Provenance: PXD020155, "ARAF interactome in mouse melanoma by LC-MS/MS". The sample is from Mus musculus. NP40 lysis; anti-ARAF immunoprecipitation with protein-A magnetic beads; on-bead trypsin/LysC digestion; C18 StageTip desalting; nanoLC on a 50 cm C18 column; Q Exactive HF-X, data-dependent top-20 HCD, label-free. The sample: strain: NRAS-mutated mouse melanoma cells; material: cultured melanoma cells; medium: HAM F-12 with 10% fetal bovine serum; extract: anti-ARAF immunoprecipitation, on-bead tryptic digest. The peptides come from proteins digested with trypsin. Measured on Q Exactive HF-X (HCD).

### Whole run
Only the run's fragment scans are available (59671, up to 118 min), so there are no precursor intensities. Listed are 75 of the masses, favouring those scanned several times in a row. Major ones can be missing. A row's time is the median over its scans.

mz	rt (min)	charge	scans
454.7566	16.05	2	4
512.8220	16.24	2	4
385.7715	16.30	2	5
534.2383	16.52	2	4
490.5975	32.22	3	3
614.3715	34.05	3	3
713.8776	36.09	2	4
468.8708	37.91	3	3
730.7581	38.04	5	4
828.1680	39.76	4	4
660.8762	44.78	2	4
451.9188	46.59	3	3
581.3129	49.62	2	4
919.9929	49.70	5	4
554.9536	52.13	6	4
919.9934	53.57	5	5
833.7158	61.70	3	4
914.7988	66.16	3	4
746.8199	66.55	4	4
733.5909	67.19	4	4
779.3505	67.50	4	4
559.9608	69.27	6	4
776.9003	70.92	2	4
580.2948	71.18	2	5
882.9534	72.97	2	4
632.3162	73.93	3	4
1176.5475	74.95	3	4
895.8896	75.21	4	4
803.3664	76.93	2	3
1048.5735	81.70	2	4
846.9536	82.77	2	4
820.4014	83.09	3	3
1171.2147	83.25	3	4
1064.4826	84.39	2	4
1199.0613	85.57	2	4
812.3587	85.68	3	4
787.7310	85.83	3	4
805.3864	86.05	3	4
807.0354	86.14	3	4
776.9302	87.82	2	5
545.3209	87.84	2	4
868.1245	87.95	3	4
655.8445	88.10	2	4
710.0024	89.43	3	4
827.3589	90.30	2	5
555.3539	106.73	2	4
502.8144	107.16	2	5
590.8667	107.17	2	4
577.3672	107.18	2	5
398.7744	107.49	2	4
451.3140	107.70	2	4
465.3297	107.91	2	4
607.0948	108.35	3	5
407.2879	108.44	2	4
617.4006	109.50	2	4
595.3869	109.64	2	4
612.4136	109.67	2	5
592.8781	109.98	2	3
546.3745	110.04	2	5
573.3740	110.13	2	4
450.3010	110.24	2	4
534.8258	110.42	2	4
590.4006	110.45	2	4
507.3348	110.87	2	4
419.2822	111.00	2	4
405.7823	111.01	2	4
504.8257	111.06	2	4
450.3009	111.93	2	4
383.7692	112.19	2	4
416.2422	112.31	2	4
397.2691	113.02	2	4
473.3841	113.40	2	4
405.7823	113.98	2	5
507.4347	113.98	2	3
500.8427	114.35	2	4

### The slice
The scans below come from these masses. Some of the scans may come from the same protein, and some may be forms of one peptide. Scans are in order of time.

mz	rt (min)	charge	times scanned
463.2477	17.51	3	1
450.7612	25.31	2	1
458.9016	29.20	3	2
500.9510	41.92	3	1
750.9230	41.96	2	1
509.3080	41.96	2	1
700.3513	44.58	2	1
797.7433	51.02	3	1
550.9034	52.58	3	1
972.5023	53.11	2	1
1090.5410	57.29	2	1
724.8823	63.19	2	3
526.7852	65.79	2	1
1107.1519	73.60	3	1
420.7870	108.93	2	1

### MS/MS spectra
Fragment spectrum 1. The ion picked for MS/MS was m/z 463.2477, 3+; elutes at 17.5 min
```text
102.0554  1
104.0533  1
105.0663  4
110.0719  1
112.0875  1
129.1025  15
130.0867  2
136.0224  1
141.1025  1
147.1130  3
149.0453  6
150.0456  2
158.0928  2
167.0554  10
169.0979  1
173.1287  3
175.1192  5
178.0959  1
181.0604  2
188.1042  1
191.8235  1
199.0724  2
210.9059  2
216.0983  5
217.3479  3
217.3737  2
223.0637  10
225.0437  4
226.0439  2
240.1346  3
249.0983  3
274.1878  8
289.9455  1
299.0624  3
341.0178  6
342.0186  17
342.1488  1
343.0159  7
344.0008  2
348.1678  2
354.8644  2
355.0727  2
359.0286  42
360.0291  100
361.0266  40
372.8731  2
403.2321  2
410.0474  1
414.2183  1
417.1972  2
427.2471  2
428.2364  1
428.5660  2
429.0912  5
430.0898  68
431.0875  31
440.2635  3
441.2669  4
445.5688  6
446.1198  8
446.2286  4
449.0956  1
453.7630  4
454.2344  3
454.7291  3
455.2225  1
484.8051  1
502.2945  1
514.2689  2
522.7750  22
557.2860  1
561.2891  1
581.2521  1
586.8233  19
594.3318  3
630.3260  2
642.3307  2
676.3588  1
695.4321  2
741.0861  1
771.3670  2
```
Best candidate: SQKPRDSSVEVR
Estimated probability: 0.90
Next best: none
Peak assignments: 175.1192 [y1], 274.1878 [y2], 403.2321 [y3], 502.2945 [y4], 676.3588 [y6], 522.7750 [y9^2+], 586.8233 [y10^2+], 216.0983 [b2], 158.0928 [y1-17], 199.0724 [b2-17], 188.1042 [a2], 102.0554 [imm. E], 112.0875 [imm. R-17]

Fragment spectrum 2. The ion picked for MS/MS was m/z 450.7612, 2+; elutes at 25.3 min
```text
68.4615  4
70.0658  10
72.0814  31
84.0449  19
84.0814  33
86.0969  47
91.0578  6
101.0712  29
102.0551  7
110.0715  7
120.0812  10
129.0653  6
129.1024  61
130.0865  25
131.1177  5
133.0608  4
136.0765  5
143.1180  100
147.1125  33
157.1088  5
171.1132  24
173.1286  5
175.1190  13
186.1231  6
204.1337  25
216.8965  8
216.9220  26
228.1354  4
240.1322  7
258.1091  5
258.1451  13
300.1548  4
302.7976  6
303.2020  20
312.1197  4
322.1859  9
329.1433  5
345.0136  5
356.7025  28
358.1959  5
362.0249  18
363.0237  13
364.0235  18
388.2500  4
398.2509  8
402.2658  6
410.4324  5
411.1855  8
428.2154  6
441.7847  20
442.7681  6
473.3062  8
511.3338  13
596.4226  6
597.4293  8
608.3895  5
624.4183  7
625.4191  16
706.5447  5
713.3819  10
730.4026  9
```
Best candidate: LGAGEAVVGK
Estimated probability: 0.99
Next best: none
Peak assignments: 147.1125 [y1], 204.1337 [y2], 303.2020 [y3], 402.2658 [y4], 473.3062 [y5], 730.4026 [y8], 171.1132 [b2], 428.2154 [b5], 129.1024 [y1-18], 130.0865 [y1-17], 186.1231 [y2-18], 713.3819 [y8-17], 356.7025 [y8-18^2+], 143.1180 [a2], 101.0712 [GA-28 internal], 129.0653 [GA internal], 258.1091 [AGE internal], 300.1548 [EAV internal], 329.1433 [AGEA internal], 72.0814 [imm. V], 84.0449 [imm. E-18], 84.0814 [imm. K-17], 86.0969 [imm. L/I], 102.0551 [imm. E]

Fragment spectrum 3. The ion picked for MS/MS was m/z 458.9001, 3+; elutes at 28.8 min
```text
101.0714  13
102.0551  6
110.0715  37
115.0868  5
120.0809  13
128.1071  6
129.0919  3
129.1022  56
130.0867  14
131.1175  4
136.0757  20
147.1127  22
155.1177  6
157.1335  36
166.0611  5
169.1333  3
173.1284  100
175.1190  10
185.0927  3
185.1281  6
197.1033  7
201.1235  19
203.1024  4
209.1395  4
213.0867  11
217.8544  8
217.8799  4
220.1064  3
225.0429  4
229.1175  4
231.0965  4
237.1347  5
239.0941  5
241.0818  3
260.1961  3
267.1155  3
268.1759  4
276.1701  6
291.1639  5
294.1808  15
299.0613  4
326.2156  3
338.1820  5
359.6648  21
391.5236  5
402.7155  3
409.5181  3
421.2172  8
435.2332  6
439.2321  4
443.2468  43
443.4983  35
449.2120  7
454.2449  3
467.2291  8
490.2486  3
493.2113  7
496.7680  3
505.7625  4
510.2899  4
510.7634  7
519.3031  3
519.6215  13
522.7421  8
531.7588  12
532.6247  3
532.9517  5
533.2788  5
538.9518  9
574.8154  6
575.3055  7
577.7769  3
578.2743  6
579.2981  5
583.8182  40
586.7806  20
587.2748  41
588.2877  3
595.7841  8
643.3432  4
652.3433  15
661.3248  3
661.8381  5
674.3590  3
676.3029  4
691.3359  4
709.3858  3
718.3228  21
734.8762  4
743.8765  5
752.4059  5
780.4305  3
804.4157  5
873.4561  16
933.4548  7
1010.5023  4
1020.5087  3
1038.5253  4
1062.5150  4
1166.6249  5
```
Best candidate: ALQEEIDRESGK
Estimated probability: 0.99
Next best: none
Peak assignments: 147.1127 [y1], 291.1639 [y3], 691.3359 [y6], 804.4157 [y7], 402.7155 [y7^2+], 933.4548 [y8], 467.2291 [y8^2+], 1062.5150 [y9], 531.7588 [y9^2+], 595.7841 [y10^2+], 185.1281 [b2], 129.1022 [y1-18], 130.0867 [y1-17], 522.7421 [y9-18^2+], 586.7806 [y10-18^2+], 587.2748 [y10-17^2+], 577.7769 [b10-17^2+], 157.1335 [a2], 101.0714 [imm. Q], 102.0551 [imm. E]

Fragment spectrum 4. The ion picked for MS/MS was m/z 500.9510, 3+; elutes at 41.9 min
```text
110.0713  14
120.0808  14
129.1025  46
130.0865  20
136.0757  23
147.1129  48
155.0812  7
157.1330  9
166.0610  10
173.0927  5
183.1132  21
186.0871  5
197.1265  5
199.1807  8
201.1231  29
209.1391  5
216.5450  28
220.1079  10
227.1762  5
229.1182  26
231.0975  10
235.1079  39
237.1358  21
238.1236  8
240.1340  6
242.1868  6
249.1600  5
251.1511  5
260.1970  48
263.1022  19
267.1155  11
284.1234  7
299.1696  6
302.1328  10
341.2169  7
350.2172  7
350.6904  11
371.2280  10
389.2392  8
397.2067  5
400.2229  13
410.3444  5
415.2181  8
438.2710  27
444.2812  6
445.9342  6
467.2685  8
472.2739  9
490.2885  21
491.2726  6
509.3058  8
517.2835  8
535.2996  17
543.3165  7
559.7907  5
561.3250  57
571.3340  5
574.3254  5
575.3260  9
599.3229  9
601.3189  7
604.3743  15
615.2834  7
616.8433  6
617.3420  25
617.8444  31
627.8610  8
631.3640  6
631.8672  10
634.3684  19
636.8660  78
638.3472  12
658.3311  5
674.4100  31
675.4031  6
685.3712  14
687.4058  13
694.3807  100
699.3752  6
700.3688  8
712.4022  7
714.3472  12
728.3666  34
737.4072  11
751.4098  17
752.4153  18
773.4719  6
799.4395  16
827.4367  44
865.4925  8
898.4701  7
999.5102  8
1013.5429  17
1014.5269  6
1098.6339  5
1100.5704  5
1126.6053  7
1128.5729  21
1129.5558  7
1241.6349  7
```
Best candidate: LDSQRGAVIATELK
Estimated probability: 0.99
Next best: none
Peak assignments: 147.1129 [y1], 260.1970 [y2], 389.2392 [y3], 490.2885 [y4], 561.3250 [y5], 674.4100 [y6], 773.4719 [y7], 636.8660 [y12^2+], 694.3807 [y13^2+], 229.1182 [b2], 728.3666 [b7], 827.4367 [b8], 129.1025 [y1-18], 130.0865 [y1-17], 242.1868 [y2-18], 371.2280 [y3-18], 472.2739 [y4-18], 237.1358 [y4-17^2+], 543.3165 [y5-18], 627.8610 [y12-18^2+], 685.3712 [y13-18^2+], 201.1231 [a2], 700.3688 [a7], 799.4395 [a8], 155.0812 [AT-18 internal], 173.0927 [AT internal], 231.0975 [TE internal], 284.1234 [ATE-18 internal], 302.1328 [ATE internal], 341.2169 [GAVI internal], 415.2181 [IATE internal]
Likely co-fragmented peptide: VHIGQVIM[Oxidation]SIRTK, charge 3, m/z 499.96; its peaks: 350.2172 [b3], 535.2996 [b5], 604.3743 [y5], 634.3684 [b6], 751.4098 [y6]

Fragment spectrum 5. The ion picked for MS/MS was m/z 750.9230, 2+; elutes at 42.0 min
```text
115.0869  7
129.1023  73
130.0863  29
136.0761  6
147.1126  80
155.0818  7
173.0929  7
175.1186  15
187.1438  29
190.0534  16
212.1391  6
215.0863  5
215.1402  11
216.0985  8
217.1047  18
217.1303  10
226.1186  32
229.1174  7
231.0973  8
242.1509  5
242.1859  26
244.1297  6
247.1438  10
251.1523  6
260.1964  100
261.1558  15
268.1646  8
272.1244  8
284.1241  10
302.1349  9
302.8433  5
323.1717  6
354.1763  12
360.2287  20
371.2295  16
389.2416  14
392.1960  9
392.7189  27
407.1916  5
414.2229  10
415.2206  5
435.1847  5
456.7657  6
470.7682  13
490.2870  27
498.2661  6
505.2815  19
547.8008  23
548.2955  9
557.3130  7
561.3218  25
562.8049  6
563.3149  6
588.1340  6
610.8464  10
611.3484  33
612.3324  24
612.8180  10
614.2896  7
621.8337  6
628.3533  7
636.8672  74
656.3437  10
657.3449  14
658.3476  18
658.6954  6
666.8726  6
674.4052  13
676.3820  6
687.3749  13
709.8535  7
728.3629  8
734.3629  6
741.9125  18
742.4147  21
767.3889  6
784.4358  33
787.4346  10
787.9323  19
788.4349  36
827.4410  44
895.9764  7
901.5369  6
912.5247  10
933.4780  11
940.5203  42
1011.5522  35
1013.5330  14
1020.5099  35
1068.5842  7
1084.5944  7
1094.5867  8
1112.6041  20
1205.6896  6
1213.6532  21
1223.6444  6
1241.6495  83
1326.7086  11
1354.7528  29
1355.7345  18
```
The same neutral mass as scan 4, in a different charge state and at about the same time. Shared peaks include that scan's b8, y1, y2, y3, y4, y5, y6 and y12^2+.
Best candidate: LDSQRGAVIATELK
Estimated probability: 0.99
Next best: none
Peak assignments: 147.1126 [y1], 260.1964 [y2], 389.2416 [y3], 490.2870 [y4], 561.3218 [y5], 674.4052 [y6], 901.5369 [y9], 636.8672 [y12^2+], 229.1174 [b2], 728.3629 [b7], 827.4410 [b8], 414.2229 [b8^2+], 940.5203 [b9], 470.7682 [b9^2+], 1011.5522 [b10], 1112.6041 [b11], 1241.6495 [b12], 1354.7528 [b13], 129.1023 [y1-18], 130.0863 [y1-17], 242.1859 [y2-18], 371.2295 [y3-18], 628.3533 [y12-17^2+], 1094.5867 [b11-18], 547.8008 [b11-18^2+], 548.2955 [b11-17^2+], 1223.6444 [b12-18], 612.3324 [b12-18^2+], 612.8180 [b12-17^2+], 912.5247 [a9], 1213.6532 [a12], 741.9125 [parent-18^2+], 742.4147 [parent-17^2+], 155.0818 [AT-18 internal], 173.0929 [AT internal], 216.0985 [SQ internal], 231.0973 [TE internal], 284.1241 [ATE-18 internal], 302.1349 [ATE internal], 415.2206 [IATE internal]

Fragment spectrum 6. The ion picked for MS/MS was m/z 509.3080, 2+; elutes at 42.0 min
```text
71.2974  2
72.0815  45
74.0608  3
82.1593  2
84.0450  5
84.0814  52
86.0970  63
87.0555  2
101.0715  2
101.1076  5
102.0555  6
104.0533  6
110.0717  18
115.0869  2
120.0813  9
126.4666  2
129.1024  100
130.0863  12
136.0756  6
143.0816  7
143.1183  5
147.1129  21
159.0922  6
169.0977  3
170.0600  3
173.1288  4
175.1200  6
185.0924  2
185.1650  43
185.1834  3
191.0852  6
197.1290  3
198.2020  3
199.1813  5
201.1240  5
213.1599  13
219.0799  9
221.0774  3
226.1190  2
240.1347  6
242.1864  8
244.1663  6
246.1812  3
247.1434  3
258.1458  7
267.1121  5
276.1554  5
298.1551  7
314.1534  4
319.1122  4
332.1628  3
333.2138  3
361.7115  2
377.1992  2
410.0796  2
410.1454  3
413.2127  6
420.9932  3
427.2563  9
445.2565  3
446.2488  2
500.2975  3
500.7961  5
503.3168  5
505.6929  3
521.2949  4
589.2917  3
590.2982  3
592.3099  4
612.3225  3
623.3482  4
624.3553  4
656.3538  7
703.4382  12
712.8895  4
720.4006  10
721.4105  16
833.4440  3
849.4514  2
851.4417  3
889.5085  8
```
Best candidate: KWTVGLSVK
Estimated probability: 0.98
Next best: none
Peak assignments: 147.1129 [y1], 246.1812 [y2], 333.2138 [y3], 503.3168 [y5], 703.4382 [y7], 889.5085 [y8], 445.2565 [y8^2+], 129.1024 [y1-18], 130.0863 [y1-17], 298.1551 [b2-17], 427.2563 [b8-18^2+], 101.1076 [a1], 500.2975 [parent-18^2+], 500.7961 [parent-17^2+], 240.1347 [TVG-18 internal], 258.1458 [TVG internal], 72.0815 [imm. V], 74.0608 [imm. T], 84.0814 [imm. K-17], 86.0970 [imm. L/I], 159.0922 [imm. W]

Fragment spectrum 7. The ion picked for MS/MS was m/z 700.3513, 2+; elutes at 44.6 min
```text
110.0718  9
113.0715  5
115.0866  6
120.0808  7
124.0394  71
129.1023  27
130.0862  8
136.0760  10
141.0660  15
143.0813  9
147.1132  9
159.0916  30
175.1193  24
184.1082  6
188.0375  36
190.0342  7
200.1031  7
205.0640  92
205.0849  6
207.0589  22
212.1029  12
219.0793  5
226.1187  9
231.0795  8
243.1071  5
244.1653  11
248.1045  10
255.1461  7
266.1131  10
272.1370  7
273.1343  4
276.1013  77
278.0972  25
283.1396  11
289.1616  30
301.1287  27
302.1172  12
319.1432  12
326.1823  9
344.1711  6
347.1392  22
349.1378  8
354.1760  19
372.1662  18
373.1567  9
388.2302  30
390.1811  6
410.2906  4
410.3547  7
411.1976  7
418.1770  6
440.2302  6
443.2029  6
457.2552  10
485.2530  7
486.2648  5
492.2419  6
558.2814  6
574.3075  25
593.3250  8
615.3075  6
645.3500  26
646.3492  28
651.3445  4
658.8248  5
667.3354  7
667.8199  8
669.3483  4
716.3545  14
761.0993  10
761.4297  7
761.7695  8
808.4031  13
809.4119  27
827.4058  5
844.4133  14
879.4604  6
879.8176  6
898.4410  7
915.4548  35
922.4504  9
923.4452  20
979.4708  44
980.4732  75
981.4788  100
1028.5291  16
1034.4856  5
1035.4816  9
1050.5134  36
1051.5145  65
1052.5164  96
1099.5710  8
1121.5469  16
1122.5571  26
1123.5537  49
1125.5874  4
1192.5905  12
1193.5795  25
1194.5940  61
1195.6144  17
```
Best candidate: GGWALAQTENQPK
Estimated probability: 0.90
Next best: none
Peak assignments: 147.1132 [y1], 244.1653 [y2], 486.2648 [y4], 615.3075 [y5], 716.3545 [y6], 844.4133 [y7], 915.4548 [y8], 1028.5291 [y9], 1099.5710 [y10], 301.1287 [b3], 372.1662 [b4], 485.2530 [b5], 129.1023 [y1-18], 130.0862 [y1-17], 273.1343 [a3], 344.1711 [a4], 457.2552 [a5], 159.0916 [imm. W]
Likely co-fragmented peptide: GM[Oxidation]AAAGNYAWVNR, charge 2, m/z 698.82; its peaks: 175.1193 [y1], 205.0640 [b2], 276.1013 [b3], 289.1616 [y2], 347.1392 [b4], 388.2302 [y3], 418.1770 [b5], 574.3075 [y4], 808.4031 [y6], 922.4504 [y7], 979.4708 [y8], 1050.5134 [y9], 1121.5469 [y10], 1192.5905 [y11]

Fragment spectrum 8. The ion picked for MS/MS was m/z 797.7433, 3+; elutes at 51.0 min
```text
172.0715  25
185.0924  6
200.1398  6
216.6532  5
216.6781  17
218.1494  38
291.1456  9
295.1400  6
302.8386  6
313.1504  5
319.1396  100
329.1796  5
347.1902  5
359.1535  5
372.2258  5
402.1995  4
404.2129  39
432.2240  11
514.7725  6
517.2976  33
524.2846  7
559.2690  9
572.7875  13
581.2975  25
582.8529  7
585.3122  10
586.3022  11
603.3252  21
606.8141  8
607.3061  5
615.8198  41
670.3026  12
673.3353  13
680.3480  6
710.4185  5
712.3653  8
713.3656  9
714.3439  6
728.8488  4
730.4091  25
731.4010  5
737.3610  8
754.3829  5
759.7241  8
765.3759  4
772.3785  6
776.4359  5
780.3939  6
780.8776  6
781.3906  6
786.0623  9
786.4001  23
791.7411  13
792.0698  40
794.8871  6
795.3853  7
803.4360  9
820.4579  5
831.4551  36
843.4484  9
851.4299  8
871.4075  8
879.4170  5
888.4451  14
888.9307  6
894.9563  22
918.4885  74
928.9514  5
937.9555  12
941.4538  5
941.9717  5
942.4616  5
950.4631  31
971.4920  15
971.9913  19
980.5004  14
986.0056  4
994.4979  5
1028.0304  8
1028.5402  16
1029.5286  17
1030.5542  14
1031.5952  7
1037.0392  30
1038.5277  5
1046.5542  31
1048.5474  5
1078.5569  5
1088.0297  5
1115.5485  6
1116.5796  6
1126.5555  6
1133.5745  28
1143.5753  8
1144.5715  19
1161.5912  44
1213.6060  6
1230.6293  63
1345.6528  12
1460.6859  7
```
Best candidate: QSLNSWNSSLLDLETLSLQSR
Estimated probability: 0.60
Next best: none
Peak assignments: 1161.5912 [y10], 581.2975 [y10^2+], 329.1796 [b3], 1230.6293 [b11], 1345.6528 [b12], 1143.5753 [y10-18], 1144.5715 [y10-17], 572.7875 [y10-17^2+], 1213.6060 [b11-17], 791.7411 [parent-18^3+], 792.0698 [parent-17^3+]

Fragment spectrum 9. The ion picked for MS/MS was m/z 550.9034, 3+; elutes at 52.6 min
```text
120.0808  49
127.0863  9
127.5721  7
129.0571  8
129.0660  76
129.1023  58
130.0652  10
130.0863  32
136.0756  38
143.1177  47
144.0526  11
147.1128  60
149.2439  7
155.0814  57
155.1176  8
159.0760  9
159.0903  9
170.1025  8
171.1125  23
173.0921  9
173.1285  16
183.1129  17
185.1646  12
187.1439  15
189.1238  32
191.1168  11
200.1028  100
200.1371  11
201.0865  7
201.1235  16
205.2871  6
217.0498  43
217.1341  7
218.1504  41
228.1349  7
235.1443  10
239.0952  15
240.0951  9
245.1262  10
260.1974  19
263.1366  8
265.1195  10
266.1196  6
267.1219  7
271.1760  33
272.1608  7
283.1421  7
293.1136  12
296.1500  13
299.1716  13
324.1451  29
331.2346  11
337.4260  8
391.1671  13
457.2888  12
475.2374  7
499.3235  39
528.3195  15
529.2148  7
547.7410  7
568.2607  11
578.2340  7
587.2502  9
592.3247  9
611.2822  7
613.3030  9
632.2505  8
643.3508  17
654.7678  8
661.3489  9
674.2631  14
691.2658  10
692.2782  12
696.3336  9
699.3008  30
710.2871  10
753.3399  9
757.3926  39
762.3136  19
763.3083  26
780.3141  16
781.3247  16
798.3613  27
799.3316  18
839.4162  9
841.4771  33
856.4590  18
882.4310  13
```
Best candidate: unknown

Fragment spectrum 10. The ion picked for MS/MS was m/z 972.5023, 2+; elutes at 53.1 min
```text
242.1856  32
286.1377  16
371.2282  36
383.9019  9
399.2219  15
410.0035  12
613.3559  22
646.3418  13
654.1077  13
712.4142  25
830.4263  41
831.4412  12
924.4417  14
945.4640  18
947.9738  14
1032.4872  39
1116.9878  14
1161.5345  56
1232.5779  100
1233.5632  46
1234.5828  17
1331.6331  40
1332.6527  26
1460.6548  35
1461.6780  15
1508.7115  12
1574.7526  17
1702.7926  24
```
Best candidate: LKELEVAESDGQVELER
Estimated probability: 0.99
Next best: none
Peak assignments: 830.4263 [y7], 945.4640 [y8], 1032.4872 [y9], 1161.5345 [y10], 1232.5779 [y11], 1331.6331 [y12], 1702.7926 [y15], 242.1856 [b2], 371.2282 [b3], 613.3559 [b5], 712.4142 [b6]

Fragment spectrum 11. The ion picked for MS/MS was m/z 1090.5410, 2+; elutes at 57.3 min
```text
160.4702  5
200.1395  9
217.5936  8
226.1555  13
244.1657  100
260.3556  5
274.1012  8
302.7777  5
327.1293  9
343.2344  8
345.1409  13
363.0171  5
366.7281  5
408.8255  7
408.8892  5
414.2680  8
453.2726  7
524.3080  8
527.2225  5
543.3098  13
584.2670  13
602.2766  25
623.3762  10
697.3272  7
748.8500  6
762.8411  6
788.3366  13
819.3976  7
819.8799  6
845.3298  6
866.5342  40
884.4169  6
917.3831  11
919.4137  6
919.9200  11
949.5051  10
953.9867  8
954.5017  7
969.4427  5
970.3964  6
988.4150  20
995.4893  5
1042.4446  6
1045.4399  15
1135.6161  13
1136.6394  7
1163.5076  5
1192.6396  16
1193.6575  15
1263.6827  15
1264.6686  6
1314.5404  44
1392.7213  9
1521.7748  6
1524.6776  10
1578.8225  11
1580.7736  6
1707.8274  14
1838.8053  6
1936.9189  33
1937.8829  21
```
Best candidate: SGEAKEGEEAGPGDPLLEAVPK
Estimated probability: 0.99
Next best: none
Peak assignments: 244.1657 [y2], 343.2344 [y3], 414.2680 [y4], 543.3098 [y5], 866.5342 [y8], 1135.6161 [y11], 1192.6396 [y12], 1263.6827 [y13], 1392.7213 [y14], 1521.7748 [y15], 1578.8225 [y16], 1707.8274 [y17], 953.9867 [y19^2+], 274.1012 [b3], 345.1409 [b4], 602.2766 [b6], 788.3366 [b8], 917.3831 [b9], 988.4150 [b10], 1045.4399 [b11], 1314.5404 [b14], 1524.6776 [b16], 762.8411 [b16^2+], 819.3976 [b17^2+], 919.4137 [b19^2+], 1936.9189 [b20], 226.1555 [y2-18], 327.1293 [b4-18], 584.2670 [b6-18], 970.3964 [b10-18], 200.1395 [AK internal], 453.2726 [PLLE internal], 524.3080 [PLLEA internal], 623.3762 [PLLEAV internal], 919.9200 [b19^2+ isotope]

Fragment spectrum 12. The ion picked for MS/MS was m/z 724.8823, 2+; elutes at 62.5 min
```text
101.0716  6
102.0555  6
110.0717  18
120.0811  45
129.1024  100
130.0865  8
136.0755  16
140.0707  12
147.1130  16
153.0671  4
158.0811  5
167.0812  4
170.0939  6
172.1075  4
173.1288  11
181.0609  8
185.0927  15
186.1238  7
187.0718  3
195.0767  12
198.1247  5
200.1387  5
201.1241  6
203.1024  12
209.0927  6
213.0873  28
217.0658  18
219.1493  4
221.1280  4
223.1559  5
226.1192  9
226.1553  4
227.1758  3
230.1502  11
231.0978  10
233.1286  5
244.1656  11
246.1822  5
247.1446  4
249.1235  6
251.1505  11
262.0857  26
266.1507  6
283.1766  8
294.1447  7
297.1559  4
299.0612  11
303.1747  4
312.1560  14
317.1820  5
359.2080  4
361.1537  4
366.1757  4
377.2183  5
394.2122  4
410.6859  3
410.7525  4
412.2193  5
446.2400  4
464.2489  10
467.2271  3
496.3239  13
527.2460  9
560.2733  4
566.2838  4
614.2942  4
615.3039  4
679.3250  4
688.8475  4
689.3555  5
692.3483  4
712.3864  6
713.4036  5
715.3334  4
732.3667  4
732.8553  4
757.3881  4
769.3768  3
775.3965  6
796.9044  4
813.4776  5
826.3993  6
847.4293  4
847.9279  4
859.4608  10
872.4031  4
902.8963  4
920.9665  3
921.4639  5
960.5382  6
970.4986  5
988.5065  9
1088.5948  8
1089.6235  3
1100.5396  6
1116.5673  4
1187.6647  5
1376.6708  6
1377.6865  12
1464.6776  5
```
Best candidate: NM[Oxidation]VQFNLQTLPK
Estimated probability: 0.99
Next best: none
Peak assignments: 147.1130 [y1], 244.1656 [y2], 813.4776 [y7], 960.5382 [y8], 1088.5948 [y9], 1187.6647 [y10], 262.0857 [b2], 361.1537 [b3], 129.1024 [y1-18], 130.0865 [y1-17], 226.1553 [y2-18], 297.1559 [b3-64], 101.0716 [imm. Q], 120.0811 [imm. F]
Likely co-fragmented peptide: ETVFTKSPYQEFTDHLVK, charge 3, m/z 723.70; its peaks: 231.0978 [b2], 246.1822 [y2], 496.3239 [y4], 859.4608 [y7], 988.5065 [y8], 1116.5673 [y9], 1376.6708 [y11]

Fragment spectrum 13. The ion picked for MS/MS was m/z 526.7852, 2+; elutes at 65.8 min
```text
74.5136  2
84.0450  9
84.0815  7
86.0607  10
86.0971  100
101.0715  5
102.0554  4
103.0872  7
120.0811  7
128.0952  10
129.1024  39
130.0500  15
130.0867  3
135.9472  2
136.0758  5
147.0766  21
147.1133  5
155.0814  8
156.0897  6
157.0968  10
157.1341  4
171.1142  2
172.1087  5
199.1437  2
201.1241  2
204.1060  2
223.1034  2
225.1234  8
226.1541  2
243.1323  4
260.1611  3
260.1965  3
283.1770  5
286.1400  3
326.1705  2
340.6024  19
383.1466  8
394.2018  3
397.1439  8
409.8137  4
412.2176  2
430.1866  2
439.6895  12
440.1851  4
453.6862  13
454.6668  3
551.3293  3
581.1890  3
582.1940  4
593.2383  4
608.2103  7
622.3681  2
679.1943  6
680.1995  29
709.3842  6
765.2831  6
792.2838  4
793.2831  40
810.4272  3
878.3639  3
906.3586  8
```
Best candidate: [Acetyl]-SLTSAYQLK
Estimated probability: 0.99
Next best: none
Peak assignments: 147.1133 [y1], 260.1965 [y2], 551.3293 [y4], 622.3681 [y5], 709.3842 [y6], 810.4272 [y7], 130.0500 [b1], 243.1323 [b2], 129.1024 [y1-18], 130.0867 [y1-17], 225.1234 [b2-18], 326.1705 [b3-18], 102.0554 [a1], 84.0450 [imm. Q-17], 84.0815 [imm. K-17], 86.0971 [imm. L/I], 101.0715 [imm. Q], 136.0758 [imm. Y]

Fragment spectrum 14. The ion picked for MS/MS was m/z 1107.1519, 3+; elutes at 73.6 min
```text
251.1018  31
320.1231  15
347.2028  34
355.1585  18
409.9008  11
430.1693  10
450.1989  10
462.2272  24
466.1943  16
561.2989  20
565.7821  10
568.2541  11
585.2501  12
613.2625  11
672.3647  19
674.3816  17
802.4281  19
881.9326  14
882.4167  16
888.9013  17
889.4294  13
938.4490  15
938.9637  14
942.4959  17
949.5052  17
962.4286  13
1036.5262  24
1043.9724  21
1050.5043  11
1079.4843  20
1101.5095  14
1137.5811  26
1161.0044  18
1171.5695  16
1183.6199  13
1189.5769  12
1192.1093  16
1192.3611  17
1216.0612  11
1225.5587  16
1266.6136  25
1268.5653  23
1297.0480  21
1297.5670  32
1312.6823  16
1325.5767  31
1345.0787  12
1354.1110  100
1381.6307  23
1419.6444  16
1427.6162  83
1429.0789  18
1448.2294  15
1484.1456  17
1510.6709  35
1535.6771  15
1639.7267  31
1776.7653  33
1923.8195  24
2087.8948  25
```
Best candidate: YSSQFGGGSQYAYFHEEDETSFQLVDTAR
Estimated probability: 0.99
Next best: none
Peak assignments: 347.2028 [y3], 462.2272 [y4], 561.2989 [y5], 674.3816 [y6], 802.4281 [y7], 949.5052 [y8], 1036.5262 [y9], 1137.5811 [y10], 1266.6136 [y11], 1381.6307 [y12], 1510.6709 [y13], 1639.7267 [y14], 1776.7653 [y15], 888.9013 [y15^2+], 962.4286 [y16^2+], 1043.9724 [y17^2+], 1079.4843 [y18^2+], 1161.0044 [y19^2+], 1268.5653 [y21^2+], 1297.0480 [y22^2+], 1325.5767 [y23^2+], 1354.1110 [y24^2+], 1427.6162 [y25^2+], 251.1018 [b2], 466.1943 [b4], 613.2625 [b5], 1216.0612 [y20-18^2+], 1345.0787 [y24-18^2+], 320.1231 [b3-18], 450.1989 [SSQF internal]

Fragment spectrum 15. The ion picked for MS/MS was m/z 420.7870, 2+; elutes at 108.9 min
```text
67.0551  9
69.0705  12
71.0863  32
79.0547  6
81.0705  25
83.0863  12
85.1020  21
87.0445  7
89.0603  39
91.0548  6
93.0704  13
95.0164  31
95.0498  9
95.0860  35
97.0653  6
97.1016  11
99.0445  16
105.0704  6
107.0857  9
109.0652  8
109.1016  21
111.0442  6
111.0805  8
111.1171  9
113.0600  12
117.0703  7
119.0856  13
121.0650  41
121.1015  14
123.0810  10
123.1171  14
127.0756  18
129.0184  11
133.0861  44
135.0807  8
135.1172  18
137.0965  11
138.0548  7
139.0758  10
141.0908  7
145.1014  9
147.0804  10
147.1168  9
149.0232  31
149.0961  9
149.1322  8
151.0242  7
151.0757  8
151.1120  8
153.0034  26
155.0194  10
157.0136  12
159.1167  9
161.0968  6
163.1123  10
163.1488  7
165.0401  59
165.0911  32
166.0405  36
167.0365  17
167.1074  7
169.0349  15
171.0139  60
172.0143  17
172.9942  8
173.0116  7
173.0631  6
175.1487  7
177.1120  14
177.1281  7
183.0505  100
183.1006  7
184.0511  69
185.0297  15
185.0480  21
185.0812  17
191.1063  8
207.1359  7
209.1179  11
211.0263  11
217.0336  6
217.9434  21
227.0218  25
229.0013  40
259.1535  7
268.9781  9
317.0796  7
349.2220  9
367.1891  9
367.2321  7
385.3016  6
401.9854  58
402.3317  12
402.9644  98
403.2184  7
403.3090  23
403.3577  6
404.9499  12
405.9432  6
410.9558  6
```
Best candidate: no reliable match

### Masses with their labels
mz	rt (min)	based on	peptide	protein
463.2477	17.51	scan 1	SQKPRDSSVEVR	Eif3d
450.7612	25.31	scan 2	LGAGEAVVGK	R3hdm1
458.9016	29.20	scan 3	ALQEEIDRESGK	Knop1
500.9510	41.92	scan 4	LDSQRGAVIATELK	Eif3d
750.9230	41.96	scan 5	LDSQRGAVIATELK	Eif3d
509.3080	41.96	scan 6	KWTVGLSVK	Knop1
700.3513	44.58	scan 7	GGWALAQTENQPK	Dok1
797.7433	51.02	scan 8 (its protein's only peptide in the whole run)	QSLNSWNSSLLDLETLSLQSR (uncertain)	Proser3, if the peptide is right (rests on one peptide)
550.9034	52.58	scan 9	unknown	-
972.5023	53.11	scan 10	LKELEVAESDGQVELER	Cdc37
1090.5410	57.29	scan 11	SGEAKEGEEAGPGDPLLEAVPK	Cdc37
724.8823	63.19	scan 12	NM[Oxidation]VQFNLQTLPK	Eif3d
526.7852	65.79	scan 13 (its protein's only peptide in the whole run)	[Acetyl]-SLTSAYQLK	Nckap1l (rests on one peptide)
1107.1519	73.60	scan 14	YSSQFGGGSQYAYFHEEDETSFQLVDTAR	Eif3d
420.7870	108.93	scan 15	unknown	-

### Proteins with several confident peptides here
- Scans 1, 4, 5, 12 and 14: 4 peptides of Eukaryotic translation initiation factor 3 subunit D (Eif3d, O70194). These scans cover residues 59-87, 113-124, 154-165 and 413-426 of its 548 residues.
- Scans 3 and 6: 2 peptides of Lysine-rich nucleolar protein 1 (Knop1, Q9Z2Q2). These scans cover residues 338-349 and 357-365 of its 478 residues.
- Scans 10 and 11: 2 peptides of Hsp90 co-chaperone Cdc37 (Cdc37, Q61081). These scans cover residues 68-84 and 349-370 of its 379 residues.